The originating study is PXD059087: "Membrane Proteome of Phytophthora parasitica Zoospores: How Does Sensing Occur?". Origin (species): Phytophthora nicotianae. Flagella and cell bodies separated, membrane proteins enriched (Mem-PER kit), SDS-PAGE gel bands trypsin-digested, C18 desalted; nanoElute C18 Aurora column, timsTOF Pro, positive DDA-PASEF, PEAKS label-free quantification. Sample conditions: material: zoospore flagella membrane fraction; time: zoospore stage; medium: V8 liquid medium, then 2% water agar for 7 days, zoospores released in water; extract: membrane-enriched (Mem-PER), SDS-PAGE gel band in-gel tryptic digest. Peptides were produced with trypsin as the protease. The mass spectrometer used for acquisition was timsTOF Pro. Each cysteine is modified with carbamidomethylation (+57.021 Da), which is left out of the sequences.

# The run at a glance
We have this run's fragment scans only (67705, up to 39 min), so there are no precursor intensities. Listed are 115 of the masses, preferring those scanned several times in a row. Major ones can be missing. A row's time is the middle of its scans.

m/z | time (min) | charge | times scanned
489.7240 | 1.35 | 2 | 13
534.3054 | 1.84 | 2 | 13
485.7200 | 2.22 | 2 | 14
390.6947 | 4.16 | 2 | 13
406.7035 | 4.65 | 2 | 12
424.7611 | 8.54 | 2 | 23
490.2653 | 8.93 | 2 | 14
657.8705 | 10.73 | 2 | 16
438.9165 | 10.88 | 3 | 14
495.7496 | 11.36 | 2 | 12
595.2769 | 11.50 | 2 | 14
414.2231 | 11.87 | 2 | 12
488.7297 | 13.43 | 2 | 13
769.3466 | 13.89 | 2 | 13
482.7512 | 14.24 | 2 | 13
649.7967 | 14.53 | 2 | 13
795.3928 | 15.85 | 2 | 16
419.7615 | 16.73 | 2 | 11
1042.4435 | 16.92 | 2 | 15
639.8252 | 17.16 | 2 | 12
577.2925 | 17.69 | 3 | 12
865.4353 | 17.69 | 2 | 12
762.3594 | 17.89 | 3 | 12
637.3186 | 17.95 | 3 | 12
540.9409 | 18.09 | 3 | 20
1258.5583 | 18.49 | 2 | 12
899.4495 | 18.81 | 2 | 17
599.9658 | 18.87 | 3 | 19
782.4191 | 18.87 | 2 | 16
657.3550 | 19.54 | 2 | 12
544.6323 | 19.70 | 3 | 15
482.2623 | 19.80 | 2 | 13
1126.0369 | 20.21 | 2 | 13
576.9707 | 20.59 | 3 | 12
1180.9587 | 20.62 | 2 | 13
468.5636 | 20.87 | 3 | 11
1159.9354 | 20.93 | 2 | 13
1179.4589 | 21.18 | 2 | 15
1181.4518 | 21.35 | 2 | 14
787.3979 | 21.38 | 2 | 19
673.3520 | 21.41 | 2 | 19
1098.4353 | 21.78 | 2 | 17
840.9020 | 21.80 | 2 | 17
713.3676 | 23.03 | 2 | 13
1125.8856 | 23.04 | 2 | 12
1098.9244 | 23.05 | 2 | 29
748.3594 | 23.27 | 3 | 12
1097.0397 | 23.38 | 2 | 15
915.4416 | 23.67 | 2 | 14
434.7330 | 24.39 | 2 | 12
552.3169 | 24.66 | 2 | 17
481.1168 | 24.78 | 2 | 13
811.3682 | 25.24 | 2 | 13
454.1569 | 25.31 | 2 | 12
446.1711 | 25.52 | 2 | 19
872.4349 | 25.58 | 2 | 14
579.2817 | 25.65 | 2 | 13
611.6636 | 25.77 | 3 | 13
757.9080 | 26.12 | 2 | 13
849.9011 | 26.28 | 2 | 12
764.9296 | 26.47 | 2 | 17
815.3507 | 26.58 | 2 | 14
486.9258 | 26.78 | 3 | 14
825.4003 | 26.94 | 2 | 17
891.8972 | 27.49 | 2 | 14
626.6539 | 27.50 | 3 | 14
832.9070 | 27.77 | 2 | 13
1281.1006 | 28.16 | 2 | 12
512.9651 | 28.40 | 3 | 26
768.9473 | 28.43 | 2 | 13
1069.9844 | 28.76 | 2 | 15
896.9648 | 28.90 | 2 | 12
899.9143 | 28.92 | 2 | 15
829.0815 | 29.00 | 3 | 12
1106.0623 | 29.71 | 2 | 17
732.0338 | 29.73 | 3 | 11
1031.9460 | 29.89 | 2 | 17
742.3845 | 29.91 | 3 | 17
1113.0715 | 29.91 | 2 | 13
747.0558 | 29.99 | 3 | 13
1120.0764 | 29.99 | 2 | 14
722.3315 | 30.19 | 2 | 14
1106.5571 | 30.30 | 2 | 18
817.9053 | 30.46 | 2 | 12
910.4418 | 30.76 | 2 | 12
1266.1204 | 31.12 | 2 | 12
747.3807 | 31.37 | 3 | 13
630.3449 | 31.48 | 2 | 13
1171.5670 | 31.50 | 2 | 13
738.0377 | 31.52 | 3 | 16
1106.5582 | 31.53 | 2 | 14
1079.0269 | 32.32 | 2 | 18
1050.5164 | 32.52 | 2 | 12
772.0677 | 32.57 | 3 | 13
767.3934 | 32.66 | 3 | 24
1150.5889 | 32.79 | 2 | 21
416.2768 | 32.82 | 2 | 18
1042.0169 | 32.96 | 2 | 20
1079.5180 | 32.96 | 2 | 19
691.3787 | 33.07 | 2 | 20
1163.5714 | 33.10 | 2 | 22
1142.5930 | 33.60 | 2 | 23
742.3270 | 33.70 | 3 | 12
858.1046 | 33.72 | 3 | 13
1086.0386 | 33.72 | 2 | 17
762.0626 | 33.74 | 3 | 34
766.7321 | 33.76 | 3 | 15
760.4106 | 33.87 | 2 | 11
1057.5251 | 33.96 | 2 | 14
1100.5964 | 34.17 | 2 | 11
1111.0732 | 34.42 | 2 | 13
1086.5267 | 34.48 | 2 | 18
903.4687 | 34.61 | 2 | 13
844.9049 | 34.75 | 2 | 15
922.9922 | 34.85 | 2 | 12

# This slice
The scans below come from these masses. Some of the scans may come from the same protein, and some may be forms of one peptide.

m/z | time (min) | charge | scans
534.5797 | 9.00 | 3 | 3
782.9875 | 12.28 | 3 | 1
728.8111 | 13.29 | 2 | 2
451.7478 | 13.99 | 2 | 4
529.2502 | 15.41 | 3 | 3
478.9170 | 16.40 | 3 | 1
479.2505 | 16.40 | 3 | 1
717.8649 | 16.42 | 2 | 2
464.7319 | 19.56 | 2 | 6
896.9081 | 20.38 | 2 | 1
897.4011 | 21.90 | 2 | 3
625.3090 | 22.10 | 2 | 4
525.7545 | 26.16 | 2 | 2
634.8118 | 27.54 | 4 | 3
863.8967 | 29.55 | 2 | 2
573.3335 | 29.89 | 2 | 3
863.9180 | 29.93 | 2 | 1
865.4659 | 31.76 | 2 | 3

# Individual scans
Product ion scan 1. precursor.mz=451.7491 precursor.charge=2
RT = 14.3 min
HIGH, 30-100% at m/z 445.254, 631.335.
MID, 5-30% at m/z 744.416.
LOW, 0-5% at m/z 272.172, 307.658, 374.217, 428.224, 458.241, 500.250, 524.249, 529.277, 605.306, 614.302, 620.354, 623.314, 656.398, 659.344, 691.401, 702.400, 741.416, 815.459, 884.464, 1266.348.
Proposed sequence: SAIWAAQR, 0.99
Source protein: Desumoylating isopeptidase 1 (AM587_10017584, A0A0W8D708)
Peak annotations: 374.217 y3 +AQR; 445.254 y4 +A; 631.335 y5 +W; 744.416 y6 +I; 815.459 y7 +A; 458.241 b4; 529.277 b5 +A; 428.224 y4-NH3; 614.302 y5-NH3; 307.658 y5-NH3^2+

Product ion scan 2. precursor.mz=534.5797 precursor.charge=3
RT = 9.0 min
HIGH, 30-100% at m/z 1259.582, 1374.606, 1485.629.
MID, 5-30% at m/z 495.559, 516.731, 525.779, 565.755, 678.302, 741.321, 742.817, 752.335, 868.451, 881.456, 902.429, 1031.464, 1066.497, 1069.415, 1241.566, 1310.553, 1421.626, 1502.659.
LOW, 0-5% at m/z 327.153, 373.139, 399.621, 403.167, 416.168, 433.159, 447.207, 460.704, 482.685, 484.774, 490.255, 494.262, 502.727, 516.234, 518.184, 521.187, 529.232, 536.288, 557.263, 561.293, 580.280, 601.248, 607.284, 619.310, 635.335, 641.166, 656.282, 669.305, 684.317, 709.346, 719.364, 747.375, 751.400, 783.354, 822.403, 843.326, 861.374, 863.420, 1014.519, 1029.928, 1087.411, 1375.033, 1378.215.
Proposed sequence: VQDEVESHADGM[+15.9949]LR, 0.90
Source protein: Desumoylating isopeptidase 1 (AM587_10017584, A0A0W8D708)
Peak annotations: 607.284 y5; 902.429 y8 +SHA; 1031.464 y9 +E; 516.234 y9^2+; 1259.582 y11 +EV; 1374.606 y12 +D; 1502.659 y13 +Q; 557.263 y10-NH3^2+; 1241.566 y11-H2O; 1485.629 y13-NH3; 742.817 y13-H2O^2+; 373.139 int(QDE)

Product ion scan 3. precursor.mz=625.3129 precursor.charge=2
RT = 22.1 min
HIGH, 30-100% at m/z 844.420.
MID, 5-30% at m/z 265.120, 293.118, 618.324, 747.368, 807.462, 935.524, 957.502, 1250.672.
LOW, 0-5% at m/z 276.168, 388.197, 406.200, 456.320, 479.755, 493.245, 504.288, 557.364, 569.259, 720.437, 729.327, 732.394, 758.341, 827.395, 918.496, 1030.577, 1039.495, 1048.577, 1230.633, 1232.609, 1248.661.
Proposed sequence: EYLPENLDTR, 0.99
Source protein: Desumoylating isopeptidase 1 (AM587_10017584, A0A0W8D708)
Peak annotations: 276.168 y2 +TR; 618.324 y5 +NLD; 747.368 y6 +E; 844.420 y7 +P; 957.502 y8 +L; 293.118 b2 +EY; 406.200 b3 +L; 827.395 y7-NH3; 265.120 a2; 569.259 int(PENLD)

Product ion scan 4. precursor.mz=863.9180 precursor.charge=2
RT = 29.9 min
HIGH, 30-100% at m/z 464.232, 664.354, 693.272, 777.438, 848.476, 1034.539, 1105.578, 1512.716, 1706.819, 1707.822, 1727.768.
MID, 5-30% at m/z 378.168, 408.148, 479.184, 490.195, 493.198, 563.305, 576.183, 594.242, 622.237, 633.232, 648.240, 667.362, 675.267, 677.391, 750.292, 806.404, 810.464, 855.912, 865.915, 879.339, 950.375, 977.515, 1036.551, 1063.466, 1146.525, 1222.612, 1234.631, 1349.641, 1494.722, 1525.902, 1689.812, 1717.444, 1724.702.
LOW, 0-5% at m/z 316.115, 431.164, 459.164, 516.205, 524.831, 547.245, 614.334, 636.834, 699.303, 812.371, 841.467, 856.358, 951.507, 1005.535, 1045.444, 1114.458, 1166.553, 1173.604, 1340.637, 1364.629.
Proposed sequence: DVYDEAGEALTVTDTK, 0.90
Source protein: Desumoylating isopeptidase 1 (AM587_10017584, A0A0W8D708)
Peak annotations: 464.232 y4; 563.305 y5 +V; 664.354 y6 +T; 777.438 y7 +L; 848.476 y8 +A; 977.515 y9 +E; 1034.539 y10 +G; 1105.578 y11 +A; 1234.631 y12 +E; 1349.641 y13 +D; 1512.716 y14 +Y; 806.404 y15^2+ +V; 378.168 b3 +DVY; 493.198 b4 +D; 622.237 b5 +E; 693.272 b6 +A; 750.292 b7 +G; 879.339 b8 +E; 950.375 b9 +A; 1063.466 b10 +L; 1364.629 b13 +TVT; 1494.722 y14-H2O; 675.267 b6-H2O; 1045.444 b10-H2O; 594.242 a5; 316.115 int(DEA)

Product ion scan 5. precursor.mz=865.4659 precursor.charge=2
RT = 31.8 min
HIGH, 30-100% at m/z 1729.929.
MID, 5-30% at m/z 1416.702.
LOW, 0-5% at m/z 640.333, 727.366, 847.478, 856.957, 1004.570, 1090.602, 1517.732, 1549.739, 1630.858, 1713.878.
Proposed sequence: VPSDQISGVANQFVIR, 0.90
Source protein: Desumoylating isopeptidase 1 (AM587_10017584, A0A0W8D708)
Peak annotations: 847.478 y7; 1090.602 y10 +SGV; 1630.858 y15; 640.333 b6; 727.366 b7 +S; 856.957 precursor-NH3^2+; 1729.929 precursor

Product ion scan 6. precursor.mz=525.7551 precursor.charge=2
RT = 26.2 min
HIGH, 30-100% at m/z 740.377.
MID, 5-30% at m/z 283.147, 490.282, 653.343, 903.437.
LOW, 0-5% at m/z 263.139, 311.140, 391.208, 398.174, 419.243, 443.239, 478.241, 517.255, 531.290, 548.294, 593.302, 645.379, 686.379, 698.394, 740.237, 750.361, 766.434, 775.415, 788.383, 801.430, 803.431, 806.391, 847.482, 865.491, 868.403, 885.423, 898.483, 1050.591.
Proposed sequence: FYSYARPF, 0.99
Source protein: Desumoylating isopeptidase 1 (AM587_10017584, A0A0W8D708)
Peak annotations: 263.139 y2 +PF; 419.243 y3 +R; 490.282 y4 +A; 653.343 y5 +Y; 740.377 y6 +S; 903.437 y7 +Y; 311.140 b2 +FY; 398.174 b3 +S; 788.383 b6 +YAR; 885.423 b7 +P; 868.403 b7-NH3; 283.147 a2; 391.208 int(YAR); 478.241 int(SYAR)

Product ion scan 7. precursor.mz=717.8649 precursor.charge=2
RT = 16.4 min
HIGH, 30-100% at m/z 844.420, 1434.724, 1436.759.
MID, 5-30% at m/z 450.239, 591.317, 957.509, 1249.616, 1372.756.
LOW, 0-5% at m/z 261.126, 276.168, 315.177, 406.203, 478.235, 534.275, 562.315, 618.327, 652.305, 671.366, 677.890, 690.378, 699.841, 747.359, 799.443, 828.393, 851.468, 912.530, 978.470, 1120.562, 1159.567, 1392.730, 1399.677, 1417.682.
Compared with scan 3, this peptide measures about 185.10 Da heavier. Recurring here: that scan's y2, y5, y6, y7 and y8. Moved by the same mass: scan 3's b3 to 591.317 (b5 here).
Proposed sequence: GKEYLPENLDTR, 0.99
Source protein: Desumoylating isopeptidase 1 (AM587_10017584, A0A0W8D708)
Peak annotations: 276.168 y2 +TR; 618.327 y5 +NLD; 747.359 y6 +E; 844.420 y7 +P; 957.509 y8 +L; 1120.562 y9 +Y; 1249.616 y10 +E; 478.235 b4; 591.317 b5 +L; 1159.567 b10; 450.239 a4; 1434.724 precursor

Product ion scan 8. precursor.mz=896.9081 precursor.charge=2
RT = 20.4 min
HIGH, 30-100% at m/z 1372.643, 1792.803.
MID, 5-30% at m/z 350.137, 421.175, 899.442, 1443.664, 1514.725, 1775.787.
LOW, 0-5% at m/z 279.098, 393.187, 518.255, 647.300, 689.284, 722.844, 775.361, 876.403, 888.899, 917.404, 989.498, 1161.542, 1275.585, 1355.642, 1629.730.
Proposed sequence: YDAAPNGDLTQEDIDR, 0.99
Source protein: Desumoylating isopeptidase 1 (AM587_10017584, A0A0W8D708)
Peak annotations: 518.255 y4; 647.300 y5 +E; 775.361 y6 +Q; 876.403 y7 +T; 989.498 y8 +L; 1161.542 y10 +GD; 1275.585 y11 +N; 1372.643 y12 +P; 1443.664 y13 +A; 1514.725 y14 +A; 1629.730 y15 +D; 279.098 b2 +YD; 350.137 b3 +A; 421.175 b4 +A; 689.284 b7 +PNG; 917.404 b9 +DL; 1792.803 precursor

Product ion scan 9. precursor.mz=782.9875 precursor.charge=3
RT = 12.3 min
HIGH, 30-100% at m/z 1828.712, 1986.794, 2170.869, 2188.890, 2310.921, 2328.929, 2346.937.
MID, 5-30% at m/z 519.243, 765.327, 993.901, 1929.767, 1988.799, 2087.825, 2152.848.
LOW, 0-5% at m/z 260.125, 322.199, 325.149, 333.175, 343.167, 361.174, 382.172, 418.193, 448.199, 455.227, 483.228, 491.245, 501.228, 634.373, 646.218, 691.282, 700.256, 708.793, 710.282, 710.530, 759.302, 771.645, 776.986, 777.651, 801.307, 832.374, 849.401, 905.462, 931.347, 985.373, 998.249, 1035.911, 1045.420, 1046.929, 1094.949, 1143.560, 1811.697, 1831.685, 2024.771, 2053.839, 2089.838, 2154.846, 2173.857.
Proposed sequence: ASTTGTPMTTHTNDCSSCDFR, 0.90
Source protein: Desumoylating isopeptidase 1 (AM587_10017584, A0A0W8D708)
Peak annotations: 931.347 y7; 1828.712 y15; 1929.767 y16 +T; 1986.794 y17 +G; 993.901 y17^2+; 2087.825 y18 +T; 2188.890 y19 +T; 1094.949 y19^2+; 260.125 b3 +AST; 361.174 b4 +T; 418.193 b5 +G; 519.243 b6 +T; 1811.697 y15-NH3; 985.373 y17-NH3^2+; 1035.911 y18-NH3^2+; 2170.869 y19-H2O; 343.167 b4-H2O; 501.228 b6-H2O; 2154.846 b20-H2O; 776.986 precursor-H2O^3+

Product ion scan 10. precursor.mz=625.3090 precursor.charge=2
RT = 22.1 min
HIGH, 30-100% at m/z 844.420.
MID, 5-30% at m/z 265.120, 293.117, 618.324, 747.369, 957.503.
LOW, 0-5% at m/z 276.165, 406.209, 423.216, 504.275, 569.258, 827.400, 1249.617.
Same precursor as scan 3 and at about the same time. The peaks in common include scan 3's b2, y2, y5, y6, y7 and y8.
Proposed sequence: EYLPENLDTR, 0.99
Source protein: Desumoylating isopeptidase 1 (AM587_10017584, A0A0W8D708)
Peak annotations: 276.165 y2 +TR; 504.275 y4 +LD; 618.324 y5 +N; 747.369 y6 +E; 844.420 y7 +P; 957.503 y8 +L; 293.117 b2 +EY; 827.400 y7-NH3; 265.120 a2; 1249.617 precursor; 569.258 int(PENLD)

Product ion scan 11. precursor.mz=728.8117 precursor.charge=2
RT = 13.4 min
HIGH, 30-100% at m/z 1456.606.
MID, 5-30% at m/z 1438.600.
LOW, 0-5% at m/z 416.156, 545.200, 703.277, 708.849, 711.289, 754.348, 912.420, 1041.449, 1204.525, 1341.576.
Proposed sequence: DHYEGTPYDMTK, 0.90
Source protein: Desumoylating isopeptidase 1 (AM587_10017584, A0A0W8D708)
Peak annotations: 754.348 y6; 912.420 y8 +GT; 1041.449 y9 +E; 1204.525 y10 +Y; 1341.576 y11 +H; 416.156 b3 +DHY; 545.200 b4 +E; 703.277 b6 +GT; 1456.606 precursor

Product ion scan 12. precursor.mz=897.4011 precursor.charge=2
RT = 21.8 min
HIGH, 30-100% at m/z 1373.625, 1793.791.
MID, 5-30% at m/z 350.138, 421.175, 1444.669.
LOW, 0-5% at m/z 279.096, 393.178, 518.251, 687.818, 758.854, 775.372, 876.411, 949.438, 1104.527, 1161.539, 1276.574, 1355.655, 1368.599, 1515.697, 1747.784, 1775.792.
Compared with scan 8, this peptide measures about 0.99 Da heavier. Recurring here: scan 8's b2, b3, b4, y4, y6, y7 and y10. Shifted by that mass: that scan's y11 to 1276.574, y12 to 1373.625, y13 to 1444.669, y14 to 1515.697.
Proposed sequence: YDAAPN[+0.9840]GDLTQEDIDR, 0.99
Source protein: Desumoylating isopeptidase 1 (AM587_10017584, A0A0W8D708)
Peak annotations: 518.251 y4; 775.372 y6 +QE; 876.411 y7 +T; 1104.527 y9 +DL; 1161.539 y10 +G; 1276.574 y11 +N[+0.9840]; 1373.625 y12 +P; 1444.669 y13 +A; 1515.697 y14 +A; 279.096 b2 +YD; 350.138 b3 +A; 421.175 b4 +A; 393.178 a4; 1793.791 precursor

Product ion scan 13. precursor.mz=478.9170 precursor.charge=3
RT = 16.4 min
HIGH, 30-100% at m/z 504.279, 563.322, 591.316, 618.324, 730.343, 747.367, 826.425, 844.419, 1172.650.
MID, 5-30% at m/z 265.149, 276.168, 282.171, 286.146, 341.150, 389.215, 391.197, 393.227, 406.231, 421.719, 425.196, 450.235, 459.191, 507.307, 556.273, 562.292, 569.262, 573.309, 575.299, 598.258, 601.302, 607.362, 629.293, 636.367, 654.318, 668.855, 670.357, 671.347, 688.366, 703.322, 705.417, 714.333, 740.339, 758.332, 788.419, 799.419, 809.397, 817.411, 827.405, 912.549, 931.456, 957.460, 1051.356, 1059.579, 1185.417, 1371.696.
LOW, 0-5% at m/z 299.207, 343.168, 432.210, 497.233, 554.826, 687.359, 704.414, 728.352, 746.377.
The same neutral mass as scan 7, at another charge and at about the same time. Recurring here: scan 7's b5, y2, y5, y6 and y7.
Proposed sequence: GKEYLPENLDTR, 0.99
Source protein: Desumoylating isopeptidase 1 (AM587_10017584, A0A0W8D708)
Peak annotations: 276.168 y2 +TR; 391.197 y3 +D; 504.279 y4 +L; 618.324 y5 +N; 747.367 y6 +E; 844.419 y7 +P; 591.316 b5; 688.366 b6 +P; 817.411 b7 +E; 931.456 b8 +N; 601.302 y5-NH3; 730.343 y6-NH3; 573.309 b5-H2O; 670.357 b6-H2O; 671.347 b6-NH3; 563.322 a5; 341.150 int(PEN); 569.262 int(PENLD)

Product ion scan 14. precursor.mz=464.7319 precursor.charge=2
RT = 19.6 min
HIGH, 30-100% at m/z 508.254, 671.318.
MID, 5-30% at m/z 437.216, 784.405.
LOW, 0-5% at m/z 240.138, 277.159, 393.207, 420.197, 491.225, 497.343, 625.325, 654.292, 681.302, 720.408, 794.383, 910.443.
Proposed sequence: GSLYAFDR, 0.99
Source protein: Desumoylating isopeptidase 1 (AM587_10017584, A0A0W8D708)
Peak annotations: 437.216 y3 +FDR; 508.254 y4 +A; 671.318 y5 +Y; 784.405 y6 +L; 491.225 y4-NH3; 654.292 y5-NH3; 240.138 b3-H2O

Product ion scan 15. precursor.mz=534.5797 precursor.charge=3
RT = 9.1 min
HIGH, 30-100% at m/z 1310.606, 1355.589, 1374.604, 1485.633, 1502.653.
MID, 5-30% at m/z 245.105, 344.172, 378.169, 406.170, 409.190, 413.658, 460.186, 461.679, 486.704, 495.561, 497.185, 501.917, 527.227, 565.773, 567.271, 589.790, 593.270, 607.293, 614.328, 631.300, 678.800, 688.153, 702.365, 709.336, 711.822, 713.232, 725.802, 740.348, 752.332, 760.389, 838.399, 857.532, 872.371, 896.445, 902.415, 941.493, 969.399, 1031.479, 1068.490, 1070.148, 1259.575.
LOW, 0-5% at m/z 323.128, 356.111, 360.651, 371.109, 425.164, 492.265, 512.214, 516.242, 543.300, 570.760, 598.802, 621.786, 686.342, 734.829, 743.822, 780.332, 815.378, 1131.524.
The same precursor as scan 2 and at about the same time. Shared peaks include scan 2's y5, y8, y9, y9^2+, y11, y12 and y13.
Proposed sequence: VQDEVESHADGM[+15.9949]LR, 0.99
Source protein: Desumoylating isopeptidase 1 (AM587_10017584, A0A0W8D708)
Peak annotations: 492.265 y4; 607.293 y5 +D; 815.378 y7 +HA; 902.415 y8 +S; 1031.479 y9 +E; 516.242 y9^2+; 565.773 y10^2+ +V; 1259.575 y11 +E; 1374.604 y12 +D; 1502.653 y13 +Q; 614.328 y6-CH4SO; 621.786 y11-NH3^2+; 1310.606 y12-CH4SO; 678.800 y12-H2O^2+; 1485.633 y13-NH3

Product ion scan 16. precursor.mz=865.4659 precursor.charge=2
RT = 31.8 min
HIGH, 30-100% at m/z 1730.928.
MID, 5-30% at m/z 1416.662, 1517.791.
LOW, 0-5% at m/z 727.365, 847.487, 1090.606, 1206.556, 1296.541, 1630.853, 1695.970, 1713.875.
The same precursor as scan 5 and at about the same time. Shared peaks include scan 5's b7, y7, y10 and y15.
Proposed sequence: VPSDQISGVANQFVIR, 0.90
Source protein: Desumoylating isopeptidase 1 (AM587_10017584, A0A0W8D708)
Peak annotations: 847.487 y7; 1090.606 y10 +SGV; 1630.853 y15; 727.365 b7

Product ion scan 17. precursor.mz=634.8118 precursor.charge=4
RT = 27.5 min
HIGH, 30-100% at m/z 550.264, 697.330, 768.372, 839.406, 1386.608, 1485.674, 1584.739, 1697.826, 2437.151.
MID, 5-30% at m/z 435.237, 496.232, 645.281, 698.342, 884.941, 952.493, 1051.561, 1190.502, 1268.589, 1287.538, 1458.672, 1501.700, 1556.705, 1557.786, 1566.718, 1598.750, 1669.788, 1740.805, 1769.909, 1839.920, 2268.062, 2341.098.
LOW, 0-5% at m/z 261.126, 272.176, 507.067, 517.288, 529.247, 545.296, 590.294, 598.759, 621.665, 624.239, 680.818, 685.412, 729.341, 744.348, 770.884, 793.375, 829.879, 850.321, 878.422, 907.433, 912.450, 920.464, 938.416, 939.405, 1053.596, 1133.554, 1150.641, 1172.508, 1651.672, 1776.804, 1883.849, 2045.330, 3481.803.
Proposed sequence: VPAQTHEDGAQHDVVLAAFDYPR, 0.90
Source protein: Desumoylating isopeptidase 1 (AM587_10017584, A0A0W8D708)
Peak annotations: 272.176 y2 +PR; 435.237 y3 +Y; 550.264 y4 +D; 697.330 y5 +F; 768.372 y6 +A; 839.406 y7 +A; 952.493 y8 +L; 1051.561 y9 +V; 1150.641 y10 +V; 2437.151 y22; 1386.608 b13; 1485.674 b14 +V; 1584.739 b15 +V; 1697.826 b16 +L; 884.941 b17^2+ +A; 590.294 b17^3+; 1839.920 b18 +A; 920.464 b18^2+; 878.422 y16-H2O^2+; 1566.718 b15-H2O; 261.126 int(YP)

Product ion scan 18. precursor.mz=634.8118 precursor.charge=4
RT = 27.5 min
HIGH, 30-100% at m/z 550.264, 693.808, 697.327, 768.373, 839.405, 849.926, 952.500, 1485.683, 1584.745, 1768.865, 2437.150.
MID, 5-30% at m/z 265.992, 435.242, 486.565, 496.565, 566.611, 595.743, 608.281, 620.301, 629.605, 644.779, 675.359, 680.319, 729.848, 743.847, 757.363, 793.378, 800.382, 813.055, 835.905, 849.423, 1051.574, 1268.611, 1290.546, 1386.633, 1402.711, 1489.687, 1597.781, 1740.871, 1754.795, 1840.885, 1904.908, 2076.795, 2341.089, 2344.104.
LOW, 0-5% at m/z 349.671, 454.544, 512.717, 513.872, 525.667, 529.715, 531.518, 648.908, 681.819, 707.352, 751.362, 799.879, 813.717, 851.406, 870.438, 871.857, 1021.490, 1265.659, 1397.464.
Same precursor as scan 17 and at about the same time. Recurring here: that scan's y3, y4, y5, y6, y7, y8, y9 and y22.
Proposed sequence: VPAQTHEDGAQHDVVLAAFDYPR, 0.99
Source protein: Desumoylating isopeptidase 1 (AM587_10017584, A0A0W8D708)
Peak annotations: 435.242 y3 +YPR; 550.264 y4 +D; 697.327 y5 +F; 768.373 y6 +A; 839.405 y7 +A; 952.500 y8 +L; 1051.574 y9 +V; 1265.659 y11 +DV; 1402.711 y12 +H; 2437.150 y22; 813.055 y22^3+; 693.808 b13^2+; 1485.683 b14 +V; 1584.745 b15 +V; 849.423 b16^2+ +L; 566.611 b16^3+; 1768.865 b17 +A; 757.363 y13-NH3^2+; 2344.104 b22-H2O; 1740.871 a17; 1268.611 precursor^2+

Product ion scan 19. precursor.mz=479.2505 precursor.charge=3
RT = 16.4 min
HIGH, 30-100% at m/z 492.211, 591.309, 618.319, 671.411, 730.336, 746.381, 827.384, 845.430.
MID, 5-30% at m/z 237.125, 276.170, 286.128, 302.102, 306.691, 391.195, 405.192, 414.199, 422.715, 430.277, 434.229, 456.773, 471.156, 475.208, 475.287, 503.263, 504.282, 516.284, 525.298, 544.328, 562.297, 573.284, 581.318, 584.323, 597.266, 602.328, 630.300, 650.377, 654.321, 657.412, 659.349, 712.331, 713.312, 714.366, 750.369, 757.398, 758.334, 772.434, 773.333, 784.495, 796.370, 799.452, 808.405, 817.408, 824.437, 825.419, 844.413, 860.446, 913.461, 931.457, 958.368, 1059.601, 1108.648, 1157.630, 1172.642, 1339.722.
Proposed sequence: GKEYLPENLDTR as its M+1 isotope, 0.80
Source protein: Desumoylating isopeptidase 1 (AM587_10017584, A0A0W8D708), if the peptide is right
Peak annotations: 276.170 y2 +TR; 391.195 y3 +D; 504.282 y4 +L; 618.319 y5 +N; 844.413 y7 +PE; 422.715 y7^2+; 591.309 b5; 817.408 b7 +PE; 931.457 b8 +N; 730.336 y6-NH3; 827.384 y7-NH3; 414.199 y7-NH3^2+

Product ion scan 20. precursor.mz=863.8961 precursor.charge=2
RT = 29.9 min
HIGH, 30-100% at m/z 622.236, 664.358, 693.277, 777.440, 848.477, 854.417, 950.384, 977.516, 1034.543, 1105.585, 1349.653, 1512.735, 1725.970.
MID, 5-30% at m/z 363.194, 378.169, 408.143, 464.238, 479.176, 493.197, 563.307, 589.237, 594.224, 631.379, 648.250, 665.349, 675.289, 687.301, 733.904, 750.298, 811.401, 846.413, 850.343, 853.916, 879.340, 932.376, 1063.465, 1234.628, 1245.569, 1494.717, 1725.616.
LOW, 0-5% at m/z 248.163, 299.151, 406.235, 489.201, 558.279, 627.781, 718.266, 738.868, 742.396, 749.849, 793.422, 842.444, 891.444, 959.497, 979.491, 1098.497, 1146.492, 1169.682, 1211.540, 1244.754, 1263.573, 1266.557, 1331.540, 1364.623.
Same precursor as scan 4 and at about the same time. Recurring here: scan 4's y7, y8, y9, y10, y11, y12, y13 and y14.
Proposed sequence: DVYDEAGEALTVTDTK, 0.90
Source protein: Desumoylating isopeptidase 1 (AM587_10017584, A0A0W8D708)
Peak annotations: 248.163 y2 +TK; 363.194 y3 +D; 464.238 y4 +T; 563.307 y5 +V; 664.358 y6 +T; 777.440 y7 +L; 848.477 y8 +A; 977.516 y9 +E; 1034.543 y10 +G; 1105.585 y11 +A; 1234.628 y12 +E; 1349.653 y13 +D; 1512.735 y14 +Y; 378.169 b3 +DVY; 493.197 b4 +D; 622.236 b5 +E; 693.277 b6 +A; 750.298 b7 +G; 879.340 b8 +E; 950.384 b9 +A; 1063.465 b10 +L; 1263.573 b12 +TV; 1364.623 b13 +T; 959.497 y9-H2O; 1494.717 y14-H2O; 932.376 b9-H2O; 1146.492 b11-H2O; 1245.569 b12-H2O; 408.143 int(YDE)

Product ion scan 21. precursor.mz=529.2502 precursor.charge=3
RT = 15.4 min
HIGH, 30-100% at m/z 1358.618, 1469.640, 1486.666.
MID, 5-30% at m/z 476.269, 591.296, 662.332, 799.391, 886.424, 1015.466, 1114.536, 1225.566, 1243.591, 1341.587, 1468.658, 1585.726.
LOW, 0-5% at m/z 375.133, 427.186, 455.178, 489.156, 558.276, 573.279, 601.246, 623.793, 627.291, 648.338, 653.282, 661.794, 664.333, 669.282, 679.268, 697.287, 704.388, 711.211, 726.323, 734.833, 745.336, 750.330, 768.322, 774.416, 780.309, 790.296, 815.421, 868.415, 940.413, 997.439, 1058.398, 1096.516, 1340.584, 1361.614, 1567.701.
Relative to scan 2, the neutral mass is about 15.99 Da lighter. Moved by the same mass: scan 2's y5 to 591.296, y8 to 886.424, y9 to 1015.466, y12 to 1358.618, y13 to 1486.666.
Proposed sequence: VQDEVESHADGMLR, 0.99
Source protein: Desumoylating isopeptidase 1 (AM587_10017584, A0A0W8D708)
Peak annotations: 476.269 y4; 591.296 y5 +D; 662.332 y6 +A; 799.391 y7 +H; 886.424 y8 +S; 1015.466 y9 +E; 1114.536 y10 +V; 1358.618 y12 +DE; 1486.666 y13 +Q; 573.279 y5-H2O; 868.415 y8-H2O; 1096.516 y10-H2O; 1225.566 y11-H2O; 1340.584 y12-H2O; 1341.587 y12-NH3; 1468.658 y13-H2O; 1469.640 y13-NH3; 734.833 y13-H2O^2+; 455.178 b4-NH3; 1585.726 precursor; 375.133 int(ADGM)

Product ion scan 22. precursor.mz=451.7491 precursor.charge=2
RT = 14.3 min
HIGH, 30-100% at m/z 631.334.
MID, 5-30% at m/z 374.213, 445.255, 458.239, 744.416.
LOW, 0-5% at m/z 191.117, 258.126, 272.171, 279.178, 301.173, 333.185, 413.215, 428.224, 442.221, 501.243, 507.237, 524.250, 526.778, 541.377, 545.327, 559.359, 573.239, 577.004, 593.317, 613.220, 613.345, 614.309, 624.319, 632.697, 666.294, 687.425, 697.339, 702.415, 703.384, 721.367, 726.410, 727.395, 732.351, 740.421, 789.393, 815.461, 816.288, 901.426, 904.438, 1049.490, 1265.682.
Same precursor as scan 1 and at about the same time. Shared peaks include scan 1's b4, y3, y4, y5, y6 and y7.
Proposed sequence: SAIWAAQR, 0.99
Source protein: Desumoylating isopeptidase 1 (AM587_10017584, A0A0W8D708)
Peak annotations: 374.213 y3 +AQR; 445.255 y4 +A; 631.334 y5 +W; 744.416 y6 +I; 815.461 y7 +A; 458.239 b4; 428.224 y4-NH3; 614.309 y5-NH3; 727.395 y6-NH3; 258.126 int(WA)

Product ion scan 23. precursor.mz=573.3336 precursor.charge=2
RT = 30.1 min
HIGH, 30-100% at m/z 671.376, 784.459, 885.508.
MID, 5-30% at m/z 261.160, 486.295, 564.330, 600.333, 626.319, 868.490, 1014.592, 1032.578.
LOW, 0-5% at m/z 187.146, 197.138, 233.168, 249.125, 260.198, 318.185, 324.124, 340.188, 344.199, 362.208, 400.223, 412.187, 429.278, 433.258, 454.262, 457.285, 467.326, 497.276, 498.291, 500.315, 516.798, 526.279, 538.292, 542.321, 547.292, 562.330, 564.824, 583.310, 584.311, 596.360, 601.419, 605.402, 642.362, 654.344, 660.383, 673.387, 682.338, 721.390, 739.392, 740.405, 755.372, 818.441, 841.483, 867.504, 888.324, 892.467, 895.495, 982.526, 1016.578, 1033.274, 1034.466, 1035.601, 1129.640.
Proposed sequence: LFTLANPELK, 0.99
Source protein: Desumoylating isopeptidase 1 (AM587_10017584, A0A0W8D708)
Peak annotations: 260.198 y2 +LK; 486.295 y4 +PE; 600.333 y5 +N; 671.376 y6 +A; 784.459 y7 +L; 885.508 y8 +T; 1032.578 y9 +F; 261.160 b2 +LF; 362.208 b3 +T; 583.310 y5-NH3; 654.344 y6-NH3; 867.504 y8-H2O; 344.199 b3-H2O; 457.285 b4-H2O; 642.362 b6-H2O; 740.405 b7-NH3; 982.526 b9-NH3; 233.168 a2; 564.330 precursor-H2O^2+; 564.824 precursor-NH3^2+; 249.125 int(FT); 340.188 int(PEL); 400.223 int(TLAN); 412.187 int(ANPE)

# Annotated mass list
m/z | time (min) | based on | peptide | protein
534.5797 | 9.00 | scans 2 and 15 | VQDEVESHADGM[+15.9949]LR | Desumoylating isopeptidase 1 (A0A0W8D708)
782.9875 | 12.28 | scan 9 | ASTTGTPMTTHTNDCSSCDFR | Desumoylating isopeptidase 1 (A0A0W8D708)
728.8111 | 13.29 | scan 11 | DHYEGTPYDMTK | Desumoylating isopeptidase 1 (A0A0W8D708)
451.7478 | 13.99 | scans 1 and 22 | SAIWAAQR | Desumoylating isopeptidase 1 (A0A0W8D708)
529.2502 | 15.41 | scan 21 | VQDEVESHADGMLR | Desumoylating isopeptidase 1 (A0A0W8D708)
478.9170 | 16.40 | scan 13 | GKEYLPENLDTR | Desumoylating isopeptidase 1 (A0A0W8D708)
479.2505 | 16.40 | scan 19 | GKEYLPENLDTR as its M+1 isotope (uncertain) | Desumoylating isopeptidase 1 (A0A0W8D708), if the peptide is right
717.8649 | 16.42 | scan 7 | GKEYLPENLDTR | Desumoylating isopeptidase 1 (A0A0W8D708)
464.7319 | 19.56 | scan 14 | GSLYAFDR | Desumoylating isopeptidase 1 (A0A0W8D708)
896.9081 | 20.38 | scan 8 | YDAAPNGDLTQEDIDR | Desumoylating isopeptidase 1 (A0A0W8D708)
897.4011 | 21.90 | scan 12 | YDAAPN[+0.9840]GDLTQEDIDR | Desumoylating isopeptidase 1 (A0A0W8D708)
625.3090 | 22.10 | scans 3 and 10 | EYLPENLDTR | Desumoylating isopeptidase 1 (A0A0W8D708)
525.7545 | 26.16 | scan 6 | FYSYARPF | Desumoylating isopeptidase 1 (A0A0W8D708)
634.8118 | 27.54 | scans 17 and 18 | VPAQTHEDGAQHDVVLAAFDYPR | Desumoylating isopeptidase 1 (A0A0W8D708)
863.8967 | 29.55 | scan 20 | DVYDEAGEALTVTDTK | Desumoylating isopeptidase 1 (A0A0W8D708)
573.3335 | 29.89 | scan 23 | LFTLANPELK | Desumoylating isopeptidase 1 (A0A0W8D708)
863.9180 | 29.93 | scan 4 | DVYDEAGEALTVTDTK | Desumoylating isopeptidase 1 (A0A0W8D708)
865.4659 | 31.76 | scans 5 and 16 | VPSDQISGVANQFVIR | Desumoylating isopeptidase 1 (A0A0W8D708)

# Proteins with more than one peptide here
- Scans 1, 2, 3, 4, 5, 6, 7, 8, 9, 10, 11, 12, 13, 14, 15, 16, 17, 18, 20, 21, 22 and 23: 13 peptides of Desumoylating isopeptidase 1 (AM587_10017584, A0A0W8D708). These scans cover residues 35-55, 59-81, 88-99, 199-214, 229-252, 311-320, 353-364, 377-392, 451-458, 475-482 and 486-499 of its 1146 residues. Scan 19 may belong here too.